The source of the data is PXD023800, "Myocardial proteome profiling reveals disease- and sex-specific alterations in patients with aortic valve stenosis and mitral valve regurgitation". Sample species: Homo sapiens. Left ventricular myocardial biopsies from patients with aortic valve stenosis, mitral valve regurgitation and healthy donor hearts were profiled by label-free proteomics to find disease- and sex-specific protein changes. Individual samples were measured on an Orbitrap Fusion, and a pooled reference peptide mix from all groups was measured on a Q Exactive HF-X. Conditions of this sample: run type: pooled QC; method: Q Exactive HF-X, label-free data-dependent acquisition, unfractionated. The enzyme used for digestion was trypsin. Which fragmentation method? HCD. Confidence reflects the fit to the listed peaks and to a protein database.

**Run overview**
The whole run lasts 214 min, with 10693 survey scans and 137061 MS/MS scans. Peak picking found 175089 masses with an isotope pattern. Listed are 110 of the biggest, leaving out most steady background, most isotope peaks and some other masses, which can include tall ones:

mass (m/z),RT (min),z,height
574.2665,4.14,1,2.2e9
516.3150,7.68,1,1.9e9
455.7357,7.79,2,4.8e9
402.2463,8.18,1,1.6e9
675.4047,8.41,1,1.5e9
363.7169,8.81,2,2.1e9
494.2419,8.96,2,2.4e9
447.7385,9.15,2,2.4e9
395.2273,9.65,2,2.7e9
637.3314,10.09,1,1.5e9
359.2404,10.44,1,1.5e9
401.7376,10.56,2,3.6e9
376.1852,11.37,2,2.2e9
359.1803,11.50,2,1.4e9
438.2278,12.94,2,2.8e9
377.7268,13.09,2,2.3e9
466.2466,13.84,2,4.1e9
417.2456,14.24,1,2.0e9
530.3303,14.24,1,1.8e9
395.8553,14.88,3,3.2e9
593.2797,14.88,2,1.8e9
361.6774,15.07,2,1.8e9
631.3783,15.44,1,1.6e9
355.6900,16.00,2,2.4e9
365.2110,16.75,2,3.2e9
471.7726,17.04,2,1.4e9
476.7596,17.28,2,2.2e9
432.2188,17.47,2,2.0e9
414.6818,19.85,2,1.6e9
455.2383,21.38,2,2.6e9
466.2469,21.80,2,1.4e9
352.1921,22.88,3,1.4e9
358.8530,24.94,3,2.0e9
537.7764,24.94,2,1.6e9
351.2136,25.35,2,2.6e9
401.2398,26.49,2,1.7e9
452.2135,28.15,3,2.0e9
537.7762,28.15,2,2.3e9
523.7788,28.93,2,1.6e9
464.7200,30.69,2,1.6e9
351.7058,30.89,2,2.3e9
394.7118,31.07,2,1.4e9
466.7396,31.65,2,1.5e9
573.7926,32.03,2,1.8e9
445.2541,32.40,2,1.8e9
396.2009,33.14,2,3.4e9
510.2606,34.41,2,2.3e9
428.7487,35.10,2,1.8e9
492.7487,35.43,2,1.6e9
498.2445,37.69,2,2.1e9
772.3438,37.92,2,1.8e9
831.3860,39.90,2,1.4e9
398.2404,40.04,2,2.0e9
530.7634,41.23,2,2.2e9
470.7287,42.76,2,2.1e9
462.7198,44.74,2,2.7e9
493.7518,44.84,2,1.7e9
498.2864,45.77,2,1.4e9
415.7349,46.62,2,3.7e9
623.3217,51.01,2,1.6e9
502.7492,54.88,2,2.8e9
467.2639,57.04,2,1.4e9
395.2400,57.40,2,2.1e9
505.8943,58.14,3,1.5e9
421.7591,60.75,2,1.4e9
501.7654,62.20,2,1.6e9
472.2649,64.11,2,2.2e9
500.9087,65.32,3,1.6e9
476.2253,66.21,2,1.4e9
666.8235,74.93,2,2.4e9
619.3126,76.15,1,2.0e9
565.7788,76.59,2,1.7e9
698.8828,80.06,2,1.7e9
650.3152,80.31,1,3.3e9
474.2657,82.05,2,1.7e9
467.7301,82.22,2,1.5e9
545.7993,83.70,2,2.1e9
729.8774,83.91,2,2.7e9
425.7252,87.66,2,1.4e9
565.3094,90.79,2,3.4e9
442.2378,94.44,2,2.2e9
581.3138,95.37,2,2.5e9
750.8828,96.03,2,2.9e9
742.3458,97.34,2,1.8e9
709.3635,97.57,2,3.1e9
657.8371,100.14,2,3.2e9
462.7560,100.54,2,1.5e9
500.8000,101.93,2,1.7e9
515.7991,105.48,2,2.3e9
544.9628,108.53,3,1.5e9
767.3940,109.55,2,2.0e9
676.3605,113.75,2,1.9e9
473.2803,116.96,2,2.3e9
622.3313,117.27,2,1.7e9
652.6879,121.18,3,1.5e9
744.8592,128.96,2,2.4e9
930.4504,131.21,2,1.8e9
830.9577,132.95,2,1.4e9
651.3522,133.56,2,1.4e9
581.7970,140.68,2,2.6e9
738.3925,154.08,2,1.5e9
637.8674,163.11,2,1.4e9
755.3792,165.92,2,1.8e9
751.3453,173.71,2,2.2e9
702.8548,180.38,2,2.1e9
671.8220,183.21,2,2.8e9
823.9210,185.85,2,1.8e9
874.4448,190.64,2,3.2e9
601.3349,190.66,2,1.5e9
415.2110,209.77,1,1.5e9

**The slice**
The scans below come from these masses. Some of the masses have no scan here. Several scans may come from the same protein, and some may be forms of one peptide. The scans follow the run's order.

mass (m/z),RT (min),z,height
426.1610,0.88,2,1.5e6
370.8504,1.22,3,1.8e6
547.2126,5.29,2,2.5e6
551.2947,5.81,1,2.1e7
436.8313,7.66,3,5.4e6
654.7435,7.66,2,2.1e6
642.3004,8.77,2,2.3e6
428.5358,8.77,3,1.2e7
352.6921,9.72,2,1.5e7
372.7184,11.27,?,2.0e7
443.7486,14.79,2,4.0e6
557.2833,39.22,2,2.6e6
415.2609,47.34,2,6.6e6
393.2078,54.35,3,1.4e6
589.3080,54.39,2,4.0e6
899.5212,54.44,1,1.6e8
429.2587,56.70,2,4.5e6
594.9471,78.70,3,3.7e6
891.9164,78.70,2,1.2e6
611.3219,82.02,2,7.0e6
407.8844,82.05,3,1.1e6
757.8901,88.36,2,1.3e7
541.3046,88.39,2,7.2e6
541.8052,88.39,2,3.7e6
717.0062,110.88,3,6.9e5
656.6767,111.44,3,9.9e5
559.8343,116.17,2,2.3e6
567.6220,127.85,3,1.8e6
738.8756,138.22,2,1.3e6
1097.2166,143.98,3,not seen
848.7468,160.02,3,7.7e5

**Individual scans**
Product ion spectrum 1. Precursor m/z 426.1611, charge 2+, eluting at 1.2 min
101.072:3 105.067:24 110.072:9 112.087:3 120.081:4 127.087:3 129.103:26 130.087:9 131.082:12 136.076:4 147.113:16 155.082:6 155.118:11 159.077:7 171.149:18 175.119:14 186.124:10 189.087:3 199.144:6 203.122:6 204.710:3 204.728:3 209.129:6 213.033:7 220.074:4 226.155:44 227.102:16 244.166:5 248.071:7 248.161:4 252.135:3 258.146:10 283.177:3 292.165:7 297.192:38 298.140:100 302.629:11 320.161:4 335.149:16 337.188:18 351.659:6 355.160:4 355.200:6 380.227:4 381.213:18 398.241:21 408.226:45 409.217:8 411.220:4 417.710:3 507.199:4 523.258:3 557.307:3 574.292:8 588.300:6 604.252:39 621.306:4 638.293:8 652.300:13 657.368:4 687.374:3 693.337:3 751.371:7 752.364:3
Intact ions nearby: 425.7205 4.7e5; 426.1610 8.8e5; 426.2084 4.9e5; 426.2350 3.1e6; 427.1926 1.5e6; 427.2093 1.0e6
Fragment matches: y1 (175.119), y2 (335.149), y4 (507.199), y5 (604.252), y5^2 (302.629), b2 (248.071), a2 (220.074), immonium R-NH3 (112.087)
Plausible peptides:
1) SC[Carbamidomethyl]PGDC[Carbamidomethyl]R (0.80)
Protein: Tenascin-X (TNXB, P22105), if the peptide is right

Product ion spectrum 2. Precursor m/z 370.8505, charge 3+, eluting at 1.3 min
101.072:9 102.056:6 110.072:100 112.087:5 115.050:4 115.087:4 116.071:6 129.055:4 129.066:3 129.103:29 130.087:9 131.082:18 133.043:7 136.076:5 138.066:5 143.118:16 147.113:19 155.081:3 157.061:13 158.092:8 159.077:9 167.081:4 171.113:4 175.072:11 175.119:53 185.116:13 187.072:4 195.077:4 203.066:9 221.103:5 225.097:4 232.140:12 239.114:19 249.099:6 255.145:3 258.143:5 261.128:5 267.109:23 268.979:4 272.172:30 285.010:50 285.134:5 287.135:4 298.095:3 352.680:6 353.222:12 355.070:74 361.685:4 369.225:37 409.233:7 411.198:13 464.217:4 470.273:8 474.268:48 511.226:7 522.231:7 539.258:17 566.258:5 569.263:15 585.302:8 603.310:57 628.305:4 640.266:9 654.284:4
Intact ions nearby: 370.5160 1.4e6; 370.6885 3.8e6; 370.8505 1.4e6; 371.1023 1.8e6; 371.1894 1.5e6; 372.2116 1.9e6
Fragment matches: y1 (175.119), y2 (272.172), y3 (369.225), y3^2 (185.116), y4 (470.273), b6 (511.226), b7 (640.266), y1-NH3 (158.092), y2-NH3 (255.145), b2-H2O (155.081), immonium E (102.056), immonium H (110.072), immonium R-NH3 (112.087)
Plausible peptides:
1) ATHSGGETPPR at M+1 (0.98)
Protein: Myosin light chain kinase 3 (MYLK3, Q32MK0)

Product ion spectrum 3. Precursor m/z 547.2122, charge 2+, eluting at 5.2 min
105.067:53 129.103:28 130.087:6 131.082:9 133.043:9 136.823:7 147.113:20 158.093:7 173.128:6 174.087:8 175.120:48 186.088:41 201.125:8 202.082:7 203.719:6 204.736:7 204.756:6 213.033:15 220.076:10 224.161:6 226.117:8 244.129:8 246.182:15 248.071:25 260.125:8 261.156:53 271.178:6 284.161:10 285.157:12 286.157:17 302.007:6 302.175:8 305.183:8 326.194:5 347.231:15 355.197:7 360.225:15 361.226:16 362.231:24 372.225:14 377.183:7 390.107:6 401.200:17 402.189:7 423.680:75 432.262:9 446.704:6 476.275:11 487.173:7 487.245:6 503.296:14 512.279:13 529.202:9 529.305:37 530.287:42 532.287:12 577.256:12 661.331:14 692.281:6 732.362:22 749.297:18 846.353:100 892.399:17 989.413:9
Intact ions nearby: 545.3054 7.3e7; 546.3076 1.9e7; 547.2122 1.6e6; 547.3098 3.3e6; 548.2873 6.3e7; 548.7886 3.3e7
Fragment matches: y1 (175.120), y4 (577.256), y5 (692.281), y6 (749.297), y7 (846.353), y7^2 (423.680), b2 (248.071), y1-NH3 (158.093), a2 (220.076), DC[Carbamidomethyl]N internal (390.107), immonium C(cam) (133.043)
Plausible peptides:
1) SC[Carbamidomethyl]PGDC[Carbamidomethyl]NQR (0.98)
Protein: Tenascin-X (TNXB, P22105)

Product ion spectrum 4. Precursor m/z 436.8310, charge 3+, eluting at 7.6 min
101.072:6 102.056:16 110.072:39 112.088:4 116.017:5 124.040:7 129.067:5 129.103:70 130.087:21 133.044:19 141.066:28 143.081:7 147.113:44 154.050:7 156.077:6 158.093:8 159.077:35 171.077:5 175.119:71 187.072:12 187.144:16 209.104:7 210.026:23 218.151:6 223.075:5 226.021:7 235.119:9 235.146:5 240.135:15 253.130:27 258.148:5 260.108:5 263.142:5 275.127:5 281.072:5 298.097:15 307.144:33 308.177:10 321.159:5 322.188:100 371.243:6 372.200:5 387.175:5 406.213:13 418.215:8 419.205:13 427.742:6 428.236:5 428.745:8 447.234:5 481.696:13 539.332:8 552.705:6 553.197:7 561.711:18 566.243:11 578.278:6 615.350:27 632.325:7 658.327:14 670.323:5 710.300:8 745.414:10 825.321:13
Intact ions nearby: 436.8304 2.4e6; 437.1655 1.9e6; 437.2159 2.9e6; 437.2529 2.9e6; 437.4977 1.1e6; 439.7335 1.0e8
Fragment matches: y1 (147.113), y2 (307.144), y3 (406.213), y4 (566.243), y6 (710.300), y7 (825.321), y8^2 (481.696), y9^2 (561.711), b2 (187.072), y1-H2O (129.103), y1-NH3 (130.087), y9-H2O^2 (552.705), y9-NH3^2 (553.197), a2 (159.077), immonium E (102.056), immonium H (110.072), immonium C(cam) (133.044)
Plausible peptides:
1) GEC[Carbamidomethyl]HDGSC[Carbamidomethyl]VC[Carbamidomethyl]K (0.99)
Protein: Tenascin-X (TNXB, P22105)

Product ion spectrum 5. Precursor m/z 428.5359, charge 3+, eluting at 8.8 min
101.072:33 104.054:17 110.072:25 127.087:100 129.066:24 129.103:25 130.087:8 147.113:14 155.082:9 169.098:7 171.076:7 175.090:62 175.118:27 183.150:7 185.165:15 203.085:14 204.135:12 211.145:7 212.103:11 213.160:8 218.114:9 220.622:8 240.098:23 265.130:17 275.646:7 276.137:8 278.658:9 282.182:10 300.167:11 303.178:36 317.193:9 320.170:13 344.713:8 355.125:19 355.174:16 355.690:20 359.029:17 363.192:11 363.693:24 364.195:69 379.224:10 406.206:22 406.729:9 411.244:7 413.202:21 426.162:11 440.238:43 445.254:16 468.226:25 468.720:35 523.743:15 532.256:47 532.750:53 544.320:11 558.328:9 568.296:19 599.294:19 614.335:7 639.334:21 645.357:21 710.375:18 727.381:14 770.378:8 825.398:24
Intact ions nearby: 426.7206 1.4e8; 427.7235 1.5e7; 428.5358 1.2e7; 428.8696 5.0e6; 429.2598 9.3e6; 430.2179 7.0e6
Fragment matches: y1 (175.118), y3 (303.178), y4 (440.238), y4^2 (220.622), y5 (568.296), y6 (639.334), y6^2 (320.170), y7 (710.375), y7^2 (355.690), y8 (825.398), y8^2 (413.202), b2 (203.085), y5-NH3^2 (276.137), y9-H2O^2 (468.226), y9-NH3^2 (468.720), y10-H2O^2 (532.256), y10-NH3^2 (532.750), a2 (175.090), GA internal (129.066), immonium Q (101.072), immonium M (104.054), immonium H (110.072)
Plausible peptides:
1) AMQQDAAQHGAR (0.99)
Protein: Myosin light chain kinase 3 (MYLK3, Q32MK0)

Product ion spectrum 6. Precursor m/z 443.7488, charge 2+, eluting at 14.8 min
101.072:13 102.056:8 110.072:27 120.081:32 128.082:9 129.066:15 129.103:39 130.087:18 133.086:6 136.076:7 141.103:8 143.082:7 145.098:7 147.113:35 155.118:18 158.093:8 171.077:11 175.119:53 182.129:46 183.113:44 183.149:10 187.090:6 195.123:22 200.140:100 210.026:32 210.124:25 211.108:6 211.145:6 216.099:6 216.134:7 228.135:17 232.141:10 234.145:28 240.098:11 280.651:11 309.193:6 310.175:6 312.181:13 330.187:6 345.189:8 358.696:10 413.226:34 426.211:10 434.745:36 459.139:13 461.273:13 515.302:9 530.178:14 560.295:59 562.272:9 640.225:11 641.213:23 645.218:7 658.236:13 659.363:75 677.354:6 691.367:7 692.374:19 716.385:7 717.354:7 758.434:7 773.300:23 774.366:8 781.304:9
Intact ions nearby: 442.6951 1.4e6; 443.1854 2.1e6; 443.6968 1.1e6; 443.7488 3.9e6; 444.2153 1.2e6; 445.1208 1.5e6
Fragment matches: y1 (175.119), y2 (312.181), y3 (413.226), y4 (560.295), y4^2 (280.651), y5 (659.363), y5^2 (330.187), y6 (758.434), b2 (228.135), y1-NH3 (158.093), b2-H2O (210.124), b2-NH3 (211.108), b3-H2O (309.193), b3-NH3 (310.175), a1 (101.072), a2 (200.140), parent-H2O^2 (434.745), immonium H (110.072), immonium F (120.081)
Plausible peptides:
1) QVVFTHR (0.99)
Protein: Tenascin-X (TNXB, P22105)

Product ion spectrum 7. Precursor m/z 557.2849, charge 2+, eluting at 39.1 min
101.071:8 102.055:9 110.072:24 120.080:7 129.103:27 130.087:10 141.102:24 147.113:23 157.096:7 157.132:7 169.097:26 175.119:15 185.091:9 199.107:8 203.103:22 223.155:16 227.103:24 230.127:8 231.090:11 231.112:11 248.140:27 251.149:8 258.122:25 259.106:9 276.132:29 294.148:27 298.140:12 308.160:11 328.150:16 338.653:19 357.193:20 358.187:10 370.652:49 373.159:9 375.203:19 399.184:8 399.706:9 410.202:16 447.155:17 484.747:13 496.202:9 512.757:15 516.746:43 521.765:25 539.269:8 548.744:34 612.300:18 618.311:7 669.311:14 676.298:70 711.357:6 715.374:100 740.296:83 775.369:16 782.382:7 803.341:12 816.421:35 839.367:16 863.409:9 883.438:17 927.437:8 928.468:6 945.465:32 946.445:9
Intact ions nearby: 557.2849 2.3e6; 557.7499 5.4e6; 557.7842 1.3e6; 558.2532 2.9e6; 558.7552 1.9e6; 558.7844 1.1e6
Fragment matches: y1 (175.119), y6 (715.374), y6^2 (358.187), y7 (816.421), y8 (945.465), y9^2 (521.765), b2 (169.097), b3 (298.140), b4 (399.184), y7-H2O^2 (399.706), y9-H2O^2 (512.757), a2 (141.102), PET internal (328.150), immonium E (102.055)
Plausible peptides:
1) APETPSENLR (0.90)
Protein: Myosin light chain kinase 3 (MYLK3, Q32MK0)

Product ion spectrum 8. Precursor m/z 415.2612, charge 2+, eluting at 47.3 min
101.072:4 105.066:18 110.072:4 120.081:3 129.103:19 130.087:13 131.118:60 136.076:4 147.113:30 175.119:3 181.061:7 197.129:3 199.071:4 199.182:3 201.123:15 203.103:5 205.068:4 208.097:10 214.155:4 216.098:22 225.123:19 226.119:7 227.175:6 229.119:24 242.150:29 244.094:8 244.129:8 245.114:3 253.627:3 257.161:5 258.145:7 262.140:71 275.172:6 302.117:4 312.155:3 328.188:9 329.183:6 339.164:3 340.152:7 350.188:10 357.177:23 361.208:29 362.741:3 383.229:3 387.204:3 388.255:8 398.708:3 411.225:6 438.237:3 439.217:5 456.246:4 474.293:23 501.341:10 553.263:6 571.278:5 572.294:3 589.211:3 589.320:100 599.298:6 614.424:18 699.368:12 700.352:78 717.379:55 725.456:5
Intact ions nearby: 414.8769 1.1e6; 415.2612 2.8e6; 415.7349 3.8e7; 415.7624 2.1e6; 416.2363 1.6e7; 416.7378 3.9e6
Fragment matches: y1 (147.113), y2 (275.172), y3 (388.255), y4 (501.341), y5 (614.424), b2 (216.098), b3 (329.183), y1-H2O (129.103), y1-NH3 (130.087), y2-H2O (257.161), y2-NH3 (258.145), y6-NH3 (725.456), b2-NH3 (199.071), b3-NH3 (312.155), immonium Q (101.072)
Plausible peptides:
1) SQLLLQK (0.90)
Protein: Myosin light chain kinase 3 (MYLK3, Q32MK0) (or a close relative)
Likely co-fragmented peptide: LQDLVDK, charge 2, m/z 415.73; its peaks: b2 (242.150), y2 (262.140), b3 (357.177), y3 (361.208), y4 (474.293), y5 (589.320), y6 (717.379)

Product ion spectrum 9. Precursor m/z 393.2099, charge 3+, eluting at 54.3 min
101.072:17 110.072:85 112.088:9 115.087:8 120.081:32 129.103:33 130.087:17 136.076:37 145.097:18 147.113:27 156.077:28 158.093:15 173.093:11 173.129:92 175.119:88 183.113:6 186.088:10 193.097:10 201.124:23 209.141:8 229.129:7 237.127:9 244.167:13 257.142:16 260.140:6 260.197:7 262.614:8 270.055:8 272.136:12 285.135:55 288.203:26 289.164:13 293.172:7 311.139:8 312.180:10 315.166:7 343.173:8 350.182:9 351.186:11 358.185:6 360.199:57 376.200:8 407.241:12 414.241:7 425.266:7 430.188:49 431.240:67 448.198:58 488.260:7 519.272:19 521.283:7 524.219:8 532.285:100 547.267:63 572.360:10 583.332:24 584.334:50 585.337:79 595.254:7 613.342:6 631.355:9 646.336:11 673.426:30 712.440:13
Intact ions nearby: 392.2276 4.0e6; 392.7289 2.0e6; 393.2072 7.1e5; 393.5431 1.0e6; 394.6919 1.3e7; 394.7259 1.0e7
Fragment matches: y1 (175.119), y2 (289.164), y3 (360.199), y4 (431.240), y5 (532.285), y6 (631.355), b2 (285.135), b3 (448.198), b4 (547.267), b5 (646.336), y1-NH3 (158.093), y2-NH3 (272.136), y3-NH3 (343.173), y6-H2O (613.342), b3-H2O (430.188), a2 (257.142), a4 (519.272), TA-CO internal (145.097), TA internal (173.093), VT-CO internal (173.129), VT-H2O internal (183.113), AN internal (186.088), VT internal (201.124), FY internal (311.139), immonium H (110.072), immonium R-NH3 (112.088), immonium F (120.081), immonium Y (136.076)
Plausible peptides:
1) HFYVVTAANR (0.99)
Protein: Myosin light chain kinase 3 (MYLK3, Q32MK0)

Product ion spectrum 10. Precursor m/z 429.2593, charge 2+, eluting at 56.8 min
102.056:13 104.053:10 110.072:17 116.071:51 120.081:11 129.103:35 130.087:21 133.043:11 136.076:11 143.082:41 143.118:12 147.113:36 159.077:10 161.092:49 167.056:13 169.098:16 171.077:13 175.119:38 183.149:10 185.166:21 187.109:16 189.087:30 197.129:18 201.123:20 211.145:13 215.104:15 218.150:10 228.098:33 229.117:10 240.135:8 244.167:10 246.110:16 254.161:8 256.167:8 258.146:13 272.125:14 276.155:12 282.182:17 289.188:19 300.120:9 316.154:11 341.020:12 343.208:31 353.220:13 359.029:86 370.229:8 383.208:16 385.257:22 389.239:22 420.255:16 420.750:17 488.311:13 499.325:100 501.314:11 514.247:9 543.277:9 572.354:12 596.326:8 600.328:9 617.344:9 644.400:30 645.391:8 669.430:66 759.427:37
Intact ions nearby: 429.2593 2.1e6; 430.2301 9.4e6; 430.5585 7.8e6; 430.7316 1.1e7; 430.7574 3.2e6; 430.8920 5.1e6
Fragment matches: y1 (147.113), y2 (218.150), y3 (289.188), y5 (499.325), y7 (669.430), b2 (189.087), b3 (246.110), y1-H2O (129.103), y1-NH3 (130.087), y2-NH3 (201.123), b2-H2O (171.077), b3-H2O (228.098), a2 (161.092), parent-H2O^2 (420.255), parent-NH3^2 (420.750), LAA internal (256.167), PLA internal (282.182), PLAA internal (353.220)
Plausible peptides:
1) STGLPLAAK (0.99)
Protein: Myosin light chain kinase 3 (MYLK3, Q32MK0)

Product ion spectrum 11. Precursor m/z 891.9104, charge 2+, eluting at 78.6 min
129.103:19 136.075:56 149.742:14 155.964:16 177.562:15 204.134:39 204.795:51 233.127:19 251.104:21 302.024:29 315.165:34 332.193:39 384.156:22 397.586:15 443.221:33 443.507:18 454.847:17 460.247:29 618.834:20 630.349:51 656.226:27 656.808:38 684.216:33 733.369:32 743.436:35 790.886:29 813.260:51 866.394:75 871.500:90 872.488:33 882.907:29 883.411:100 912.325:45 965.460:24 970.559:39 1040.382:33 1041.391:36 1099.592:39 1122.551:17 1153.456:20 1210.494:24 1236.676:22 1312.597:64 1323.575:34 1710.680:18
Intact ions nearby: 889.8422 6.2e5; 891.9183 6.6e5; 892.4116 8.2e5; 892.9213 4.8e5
Fragment matches: y2 (204.134), y3 (332.193), y4 (460.247), y6 (630.349), y7 (743.436), y9 (871.500), y10 (970.559), y11 (1099.592), y12 (1236.676), y12^2 (618.834), y14^2 (733.369), y15^2 (790.886), b6 (684.216), b7 (813.260), b8 (912.325), b10 (1040.382), b11 (1153.456), b12 (1210.494), b13 (1323.575), y1-H2O (129.103), y3-NH3 (315.165), y4-NH3 (443.221), a6 (656.226), parent-H2O^2 (882.907), parent-NH3^2 (883.411), b10 isotope (1041.391)
Plausible peptides:
1) SDDNDHEVGALGLQQGK (0.90)
Protein: Myosin light chain kinase 3 (MYLK3, Q32MK0)

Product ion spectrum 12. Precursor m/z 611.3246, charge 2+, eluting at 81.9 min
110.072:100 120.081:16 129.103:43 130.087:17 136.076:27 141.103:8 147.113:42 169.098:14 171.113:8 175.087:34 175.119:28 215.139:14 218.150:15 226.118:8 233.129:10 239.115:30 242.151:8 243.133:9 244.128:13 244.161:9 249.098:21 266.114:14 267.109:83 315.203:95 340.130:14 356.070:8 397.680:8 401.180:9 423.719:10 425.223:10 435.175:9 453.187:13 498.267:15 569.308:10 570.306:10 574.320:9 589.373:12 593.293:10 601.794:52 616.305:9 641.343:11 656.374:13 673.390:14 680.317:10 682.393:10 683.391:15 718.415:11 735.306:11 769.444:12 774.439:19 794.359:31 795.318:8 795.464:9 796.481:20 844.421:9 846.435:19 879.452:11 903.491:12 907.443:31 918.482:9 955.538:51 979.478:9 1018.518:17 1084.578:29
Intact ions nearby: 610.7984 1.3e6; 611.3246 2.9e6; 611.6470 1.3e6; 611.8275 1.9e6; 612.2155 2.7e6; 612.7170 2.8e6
Fragment matches: y1 (147.113), y2 (218.150), y3 (315.203), y6 (656.374), y8 (955.538), y9 (1084.578), b2 (267.109), b3 (453.187), b5 (680.317), b6 (794.359), b6^2 (397.680), b7 (907.443), y1-H2O (129.103), y1-NH3 (130.087), b2-H2O (249.098), b3-H2O (435.175), a2 (239.115), a7 (879.452), PA-CO internal (141.103), PA internal (169.098), immonium H (110.072)
Plausible peptides:
1) HEWLNNLPAK (0.99)
Protein: Myosin light chain kinase 3 (MYLK3, Q32MK0)

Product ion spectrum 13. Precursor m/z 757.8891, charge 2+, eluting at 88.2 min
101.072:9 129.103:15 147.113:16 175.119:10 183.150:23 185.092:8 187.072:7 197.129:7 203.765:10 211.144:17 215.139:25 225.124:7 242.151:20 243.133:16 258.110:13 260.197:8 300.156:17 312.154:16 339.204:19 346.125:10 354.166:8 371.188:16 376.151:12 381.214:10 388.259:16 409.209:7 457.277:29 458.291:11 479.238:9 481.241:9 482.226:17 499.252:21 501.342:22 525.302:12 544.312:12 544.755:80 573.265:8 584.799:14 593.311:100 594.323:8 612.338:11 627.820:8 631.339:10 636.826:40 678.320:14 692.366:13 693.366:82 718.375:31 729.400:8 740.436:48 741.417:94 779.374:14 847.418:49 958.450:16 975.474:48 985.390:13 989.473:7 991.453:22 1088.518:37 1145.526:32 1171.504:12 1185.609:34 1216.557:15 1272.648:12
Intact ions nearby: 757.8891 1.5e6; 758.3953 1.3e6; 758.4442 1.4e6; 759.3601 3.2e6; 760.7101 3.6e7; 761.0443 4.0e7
Fragment matches: y1 (147.113), y5 (457.277), y6 (544.312), y7 (631.339), y8 (718.375), y9 (847.418), y10 (975.474), y12 (1185.609), y12^2 (593.311), y13 (1272.648), y13^2 (636.826), y14^2 (693.366), b2 (243.133), y1-H2O (129.103), y10-NH3 (958.450), y10-H2O^2 (479.238), y12-NH3^2 (584.799), y13-H2O^2 (627.820), b2-H2O (225.124), b3-H2O (312.154), b4-H2O (409.209), a2 (215.139), PL-CO internal (183.150), SP internal (185.092), PL internal (211.144), LQ internal (242.151), QE internal (258.110), PLQ internal (339.204), immonium Q (101.072)
Plausible peptides:
1) ELSPLQESSSPGGVK (0.99)
Protein: Myosin light chain kinase 3 (MYLK3, Q32MK0)

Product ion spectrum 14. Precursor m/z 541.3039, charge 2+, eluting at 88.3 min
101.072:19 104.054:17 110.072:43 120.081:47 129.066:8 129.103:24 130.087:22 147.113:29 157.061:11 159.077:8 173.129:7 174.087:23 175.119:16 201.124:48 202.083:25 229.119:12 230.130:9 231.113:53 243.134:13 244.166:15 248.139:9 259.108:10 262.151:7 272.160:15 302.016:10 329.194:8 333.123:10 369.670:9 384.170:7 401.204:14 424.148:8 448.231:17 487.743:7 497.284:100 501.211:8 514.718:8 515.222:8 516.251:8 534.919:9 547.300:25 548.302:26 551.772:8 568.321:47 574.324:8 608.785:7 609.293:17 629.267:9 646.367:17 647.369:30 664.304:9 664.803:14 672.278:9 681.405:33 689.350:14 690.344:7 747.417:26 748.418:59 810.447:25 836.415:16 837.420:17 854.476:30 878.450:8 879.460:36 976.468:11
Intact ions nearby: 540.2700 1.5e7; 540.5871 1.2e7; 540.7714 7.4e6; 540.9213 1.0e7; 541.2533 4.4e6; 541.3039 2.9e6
Fragment matches: y1 (175.119), y3 (329.194), y5 (497.284), y6 (568.321), y7 (681.405), y8 (810.447), b2 (159.077), b3 (272.160), b4 (401.204), a3 (244.166)
Plausible peptides:
1) TGLELAPAPGR (0.99)
Protein: Myosin light chain kinase 3 (MYLK3, Q32MK0)

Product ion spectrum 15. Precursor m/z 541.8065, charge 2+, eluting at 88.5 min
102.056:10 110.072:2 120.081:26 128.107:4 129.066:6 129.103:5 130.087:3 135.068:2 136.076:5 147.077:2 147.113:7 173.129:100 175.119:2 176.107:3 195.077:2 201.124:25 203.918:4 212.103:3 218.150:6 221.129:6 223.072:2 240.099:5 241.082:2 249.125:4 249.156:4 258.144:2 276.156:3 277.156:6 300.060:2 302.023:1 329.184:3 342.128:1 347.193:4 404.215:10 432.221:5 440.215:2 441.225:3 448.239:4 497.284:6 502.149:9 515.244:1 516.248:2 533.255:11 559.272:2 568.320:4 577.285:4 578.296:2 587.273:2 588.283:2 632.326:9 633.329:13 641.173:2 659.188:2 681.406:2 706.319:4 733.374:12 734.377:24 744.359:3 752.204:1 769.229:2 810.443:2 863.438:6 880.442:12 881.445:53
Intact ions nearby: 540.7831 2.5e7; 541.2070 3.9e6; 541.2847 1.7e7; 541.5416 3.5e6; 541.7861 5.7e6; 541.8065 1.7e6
Fragment matches: y1 (175.119), y5 (497.284), y6 (568.320), y7 (681.406), y8 (810.443), immonium E (102.056)
Plausible peptides:
1) TGLELAPAPGR at M+1 (0.70)
Protein: Myosin light chain kinase 3 (MYLK3, Q32MK0), if the peptide is right

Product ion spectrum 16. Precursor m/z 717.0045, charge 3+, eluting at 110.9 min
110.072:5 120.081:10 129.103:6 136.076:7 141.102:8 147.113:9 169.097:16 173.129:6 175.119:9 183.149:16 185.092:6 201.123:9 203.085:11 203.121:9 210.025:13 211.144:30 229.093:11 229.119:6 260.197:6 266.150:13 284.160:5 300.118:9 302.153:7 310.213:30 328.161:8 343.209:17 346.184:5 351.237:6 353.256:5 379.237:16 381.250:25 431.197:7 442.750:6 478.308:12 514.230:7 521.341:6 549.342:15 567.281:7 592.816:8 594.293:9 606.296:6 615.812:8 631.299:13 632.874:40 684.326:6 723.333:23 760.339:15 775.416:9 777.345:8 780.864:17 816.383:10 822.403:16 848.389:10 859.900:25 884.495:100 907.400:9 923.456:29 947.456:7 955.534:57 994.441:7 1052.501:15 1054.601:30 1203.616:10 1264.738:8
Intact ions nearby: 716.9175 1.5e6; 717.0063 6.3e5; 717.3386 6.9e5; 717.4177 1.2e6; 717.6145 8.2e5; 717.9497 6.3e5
Fragment matches: y1 (175.119), y4 (346.184), y11^2 (606.296), y14^2 (780.864), y15^2 (816.383), y16^2 (859.900), b3-H2O (300.118), immonium H (110.072), immonium Y (136.076)
Plausible peptides:
1) ETSISAGYEVC[Carbamidomethyl]QHEVLGGGR (0.90)
Protein: Myosin light chain kinase 3 (MYLK3, Q32MK0)

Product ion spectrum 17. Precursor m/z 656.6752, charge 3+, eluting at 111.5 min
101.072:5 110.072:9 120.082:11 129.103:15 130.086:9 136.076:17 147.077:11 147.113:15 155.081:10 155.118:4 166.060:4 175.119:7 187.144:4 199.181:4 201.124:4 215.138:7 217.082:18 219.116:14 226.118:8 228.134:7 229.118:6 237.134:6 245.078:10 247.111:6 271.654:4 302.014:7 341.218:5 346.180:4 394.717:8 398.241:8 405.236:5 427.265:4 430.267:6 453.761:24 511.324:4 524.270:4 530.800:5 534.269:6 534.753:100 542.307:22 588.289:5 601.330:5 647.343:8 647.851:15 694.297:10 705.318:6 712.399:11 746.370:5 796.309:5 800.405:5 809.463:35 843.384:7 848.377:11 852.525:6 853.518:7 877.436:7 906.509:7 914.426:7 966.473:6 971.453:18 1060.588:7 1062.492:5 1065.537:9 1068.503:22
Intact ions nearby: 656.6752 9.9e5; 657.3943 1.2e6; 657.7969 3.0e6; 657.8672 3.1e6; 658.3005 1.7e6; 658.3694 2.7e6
Fragment matches: y1 (175.119), y5 (542.307), y5^2 (271.654), y7 (712.399), y8 (809.463), y8^2 (405.236), y9 (906.509), y9^2 (453.761), y11 (1060.588), y11^2 (530.800), y16^2 (800.405), y18^2 (877.436), b2 (215.138), b11 (1062.492), a2 (187.144), PGPGPQ internal (534.269), immonium Q (101.072)
Plausible peptides:
1) LTPGPGPQC[Carbamidomethyl]PGPPGLPAQAR (0.90)
Protein: Myosin light chain kinase 3 (MYLK3, Q32MK0)

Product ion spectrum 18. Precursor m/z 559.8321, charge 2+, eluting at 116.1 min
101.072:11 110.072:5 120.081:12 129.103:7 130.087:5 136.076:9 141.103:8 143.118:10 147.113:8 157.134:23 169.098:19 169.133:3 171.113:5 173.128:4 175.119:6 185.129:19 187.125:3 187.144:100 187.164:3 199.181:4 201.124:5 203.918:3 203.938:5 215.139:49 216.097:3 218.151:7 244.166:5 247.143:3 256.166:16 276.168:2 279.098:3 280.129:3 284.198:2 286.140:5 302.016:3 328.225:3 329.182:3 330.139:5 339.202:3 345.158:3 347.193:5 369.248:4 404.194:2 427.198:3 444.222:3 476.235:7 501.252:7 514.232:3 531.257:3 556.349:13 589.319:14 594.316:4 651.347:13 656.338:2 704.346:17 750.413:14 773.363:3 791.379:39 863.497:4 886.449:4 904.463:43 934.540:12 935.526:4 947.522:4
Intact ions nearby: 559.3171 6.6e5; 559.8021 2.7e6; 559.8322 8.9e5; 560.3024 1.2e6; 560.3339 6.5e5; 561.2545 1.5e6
Fragment matches: y1 (147.113), y5 (594.316), y6 (651.347), y7 (750.413), y8 (863.497), y9 (934.540), b2 (185.129), b3 (256.166), b4 (369.248), y1-H2O (129.103), y1-NH3 (130.087), a2 (157.134), ALV internal (284.198), VGAT internal (329.182), immonium Q (101.072), immonium F (120.081)
Plausible peptides:
1) AIALVGATFQK (0.99)
Protein: Myosin light chain kinase 3 (MYLK3, Q32MK0)

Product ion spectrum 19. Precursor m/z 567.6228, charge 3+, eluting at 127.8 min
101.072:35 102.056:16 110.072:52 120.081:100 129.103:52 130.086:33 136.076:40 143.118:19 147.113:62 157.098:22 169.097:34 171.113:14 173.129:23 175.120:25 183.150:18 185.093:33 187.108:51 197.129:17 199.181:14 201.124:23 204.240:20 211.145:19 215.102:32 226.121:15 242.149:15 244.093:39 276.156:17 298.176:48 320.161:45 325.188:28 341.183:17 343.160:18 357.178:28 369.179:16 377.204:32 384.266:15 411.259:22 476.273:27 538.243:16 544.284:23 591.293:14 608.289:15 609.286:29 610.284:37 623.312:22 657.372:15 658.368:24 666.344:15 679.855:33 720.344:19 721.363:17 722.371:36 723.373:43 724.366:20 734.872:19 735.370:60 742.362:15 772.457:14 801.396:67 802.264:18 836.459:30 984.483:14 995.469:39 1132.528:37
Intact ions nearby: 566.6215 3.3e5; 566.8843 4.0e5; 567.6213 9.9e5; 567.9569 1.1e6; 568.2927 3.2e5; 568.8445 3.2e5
Fragment matches: y1 (147.113), y2 (276.156), y3 (377.204), y4 (476.273), y6 (720.344), y8 (995.469), y9 (1132.528), y10^2 (623.312), y11^2 (679.855), y13^2 (801.396), b2 (215.102), b3 (343.160), y1-H2O (129.103), y1-NH3 (130.086), y12-H2O^2 (734.872), y12-NH3^2 (735.370), a2 (187.108), VT-CO internal (173.129), VT internal (201.124), QL internal (242.149), DQ internal (244.093), DQL internal (357.178), immonium Q (101.072), immonium E (102.056), immonium H (110.072), immonium F (120.081)
Plausible peptides:
1) VDQLLHFQEDVTEK (0.99)
Protein: Myosin light chain kinase 3 (MYLK3, Q32MK0)

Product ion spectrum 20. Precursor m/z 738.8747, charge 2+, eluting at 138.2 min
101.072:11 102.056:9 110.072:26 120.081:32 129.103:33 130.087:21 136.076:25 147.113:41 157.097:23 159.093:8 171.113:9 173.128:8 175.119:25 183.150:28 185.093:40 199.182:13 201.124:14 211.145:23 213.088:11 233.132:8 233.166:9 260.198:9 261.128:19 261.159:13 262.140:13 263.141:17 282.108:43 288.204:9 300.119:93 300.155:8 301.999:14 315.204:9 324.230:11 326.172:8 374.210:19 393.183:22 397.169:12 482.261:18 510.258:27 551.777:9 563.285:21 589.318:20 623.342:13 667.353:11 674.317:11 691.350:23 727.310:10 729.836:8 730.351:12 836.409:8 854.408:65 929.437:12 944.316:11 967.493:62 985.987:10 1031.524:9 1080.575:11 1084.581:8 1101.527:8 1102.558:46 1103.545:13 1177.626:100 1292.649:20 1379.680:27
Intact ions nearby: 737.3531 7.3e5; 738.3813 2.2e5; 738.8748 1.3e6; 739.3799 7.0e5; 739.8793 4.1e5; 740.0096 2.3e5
Fragment matches: y1 (147.113), y2 (262.140), y3 (393.183), y5 (563.285), y6 (691.350), y7 (854.408), y8 (967.493), y9 (1080.575), y10 (1177.626), y10^2 (589.318), y11 (1292.649), y12 (1379.680), b2 (185.093), b3 (300.119), b4 (397.169), b5 (510.258), b6 (623.342), b10 (1084.581), y1-H2O (129.103), y1-NH3 (130.087), y6-NH3 (674.317), y7-H2O (836.409), b3-H2O (282.108), a2 (157.097), a5 (482.261), parent-NH3^2 (730.351), GI internal (171.113), PI-CO internal (183.150), PI internal (211.145), DP internal (213.088), PII internal (324.230), DPI internal (326.172), immonium Q (101.072), immonium Y (136.076)
Plausible peptides:
1) PSDPIIYQGIMDK (0.99)
Protein: Tenascin-X (TNXB, P22105)

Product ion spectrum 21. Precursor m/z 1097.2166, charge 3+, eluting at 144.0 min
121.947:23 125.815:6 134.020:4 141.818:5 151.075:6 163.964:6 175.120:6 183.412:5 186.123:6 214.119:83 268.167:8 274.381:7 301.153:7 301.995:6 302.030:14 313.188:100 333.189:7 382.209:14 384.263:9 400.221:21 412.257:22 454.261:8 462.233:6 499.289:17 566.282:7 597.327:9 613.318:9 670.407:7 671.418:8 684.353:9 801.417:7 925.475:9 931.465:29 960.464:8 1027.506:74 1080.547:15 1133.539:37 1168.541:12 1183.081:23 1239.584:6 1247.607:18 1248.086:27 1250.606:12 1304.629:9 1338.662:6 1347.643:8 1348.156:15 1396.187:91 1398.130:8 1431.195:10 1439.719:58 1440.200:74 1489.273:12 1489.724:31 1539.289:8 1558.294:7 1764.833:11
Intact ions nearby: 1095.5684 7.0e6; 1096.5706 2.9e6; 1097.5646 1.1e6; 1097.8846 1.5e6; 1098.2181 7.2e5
Fragment matches: y1 (175.120), y3 (333.189), y4 (462.233), y7 (801.417), y9 (1027.506), y11 (1239.584), y23^2 (1133.539), y24^2 (1183.081), y25^2 (1247.607), y27^2 (1347.643), y28^2 (1396.187), y29^2 (1439.719), b2 (214.119), b3 (313.188), b4 (412.257), b5 (499.289), y27-H2O^2 (1338.662), y29-NH3^2 (1431.195), a2 (186.123), a4 (384.263), VAP internal (268.167), NVVS internal (400.221), PEPLE internal (566.282), PSLEVA internal (597.327), y27^2 isotope (1348.156)
Plausible peptides:
1) VNVVSPSLEVAPGAGQGASSSRPDPEPLEEGTR (0.90)
Protein: Myosin light chain kinase 3 (MYLK3, Q32MK0)

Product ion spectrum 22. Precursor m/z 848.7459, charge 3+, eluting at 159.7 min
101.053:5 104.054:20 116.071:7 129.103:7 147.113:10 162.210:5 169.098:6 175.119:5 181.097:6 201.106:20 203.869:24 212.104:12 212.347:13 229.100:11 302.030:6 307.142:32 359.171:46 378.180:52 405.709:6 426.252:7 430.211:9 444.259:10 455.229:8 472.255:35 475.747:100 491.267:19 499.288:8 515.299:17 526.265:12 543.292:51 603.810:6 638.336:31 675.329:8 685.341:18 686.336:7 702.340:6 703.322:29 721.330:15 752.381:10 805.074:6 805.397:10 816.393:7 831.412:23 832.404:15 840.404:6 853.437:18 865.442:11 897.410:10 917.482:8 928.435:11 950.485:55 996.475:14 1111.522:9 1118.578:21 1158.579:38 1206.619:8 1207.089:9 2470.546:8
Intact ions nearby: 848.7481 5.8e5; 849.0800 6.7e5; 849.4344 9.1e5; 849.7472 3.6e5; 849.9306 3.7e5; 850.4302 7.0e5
Fragment matches: y1 (175.119), y5 (685.341), y7 (853.437), y8 (950.485), y8^2 (475.747), y10 (1118.578), y23^2 (1158.579), y24^2 (1207.089), b2 (229.100), b10 (897.410), b11 (996.475), y16-NH3^2 (865.442), a2 (201.106), immonium M (104.054)
Plausible peptides:
1) MPPGAEAGSVVLDDSPAPPAPFEHR (0.90)
Protein: Myosin light chain kinase 3 (MYLK3, Q32MK0)

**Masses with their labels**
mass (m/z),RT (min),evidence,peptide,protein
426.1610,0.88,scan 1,SC[Carbamidomethyl]PGDC[Carbamidomethyl]R (uncertain),"TNXB, if the peptide is right"
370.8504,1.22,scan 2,ATHSGGETPPR at M+1,MYLK3
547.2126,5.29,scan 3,SC[Carbamidomethyl]PGDC[Carbamidomethyl]NQR,TNXB
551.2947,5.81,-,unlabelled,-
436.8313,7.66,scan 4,GEC[Carbamidomethyl]HDGSC[Carbamidomethyl]VC[Carbamidomethyl]K,TNXB
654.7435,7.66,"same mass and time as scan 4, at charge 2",GEC[Carbamidomethyl]HDGSC[Carbamidomethyl]VC[Carbamidomethyl]K,TNXB
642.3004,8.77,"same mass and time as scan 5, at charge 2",AMQQDAAQHGAR,MYLK3
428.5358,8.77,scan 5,AMQQDAAQHGAR,MYLK3
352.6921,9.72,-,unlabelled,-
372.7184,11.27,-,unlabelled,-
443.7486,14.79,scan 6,QVVFTHR,TNXB
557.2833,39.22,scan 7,APETPSENLR,MYLK3
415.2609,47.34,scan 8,SQLLLQK,MYLK3 (or a close relative)
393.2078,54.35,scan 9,HFYVVTAANR,MYLK3
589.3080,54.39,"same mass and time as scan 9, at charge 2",HFYVVTAANR,MYLK3
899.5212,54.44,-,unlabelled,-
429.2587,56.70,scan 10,STGLPLAAK,MYLK3
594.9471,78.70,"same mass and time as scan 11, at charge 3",SDDNDHEVGALGLQQGK,MYLK3
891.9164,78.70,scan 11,SDDNDHEVGALGLQQGK,MYLK3
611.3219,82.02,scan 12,HEWLNNLPAK,MYLK3
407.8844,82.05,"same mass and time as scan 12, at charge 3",HEWLNNLPAK,MYLK3
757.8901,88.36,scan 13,ELSPLQESSSPGGVK,MYLK3
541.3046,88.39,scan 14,TGLELAPAPGR,MYLK3
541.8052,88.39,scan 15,TGLELAPAPGR at M+1 (uncertain),"MYLK3, if the peptide is right"
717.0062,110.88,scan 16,ETSISAGYEVC[Carbamidomethyl]QHEVLGGGR,MYLK3
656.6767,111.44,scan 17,LTPGPGPQC[Carbamidomethyl]PGPPGLPAQAR,MYLK3
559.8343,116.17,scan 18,AIALVGATFQK,MYLK3
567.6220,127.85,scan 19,VDQLLHFQEDVTEK,MYLK3
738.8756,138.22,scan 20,PSDPIIYQGIMDK,TNXB
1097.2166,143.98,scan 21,VNVVSPSLEVAPGAGQGASSSRPDPEPLEEGTR,MYLK3
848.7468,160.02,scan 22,MPPGAEAGSVVLDDSPAPPAPFEHR,MYLK3

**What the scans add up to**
- Scans 2, 5, 7, 8, 9, 10, 11, 12, 13, 14, 16, 17, 18, 19, 21 and 22: 16 peptides of Myosin light chain kinase 3 (MYLK3, Q32MK0). These scans cover residues 36-49, 99-110, 124-134, 250-334, 399-413, 433-449, 476-500, 506-525, 536-544, 767-776, 786-792 and 802-811 of its 819 residues. 1 of the peptides could also come from a close relative. Scan 15 may belong here too.
- Scans 3, 4, 6 and 20: 4 peptides of Tenascin-X (TNXB, P22105). These scans cover residues 70-76, 403-411, 727-737 and 1039-1051 of its 4244 residues. Scan 1 may belong here too.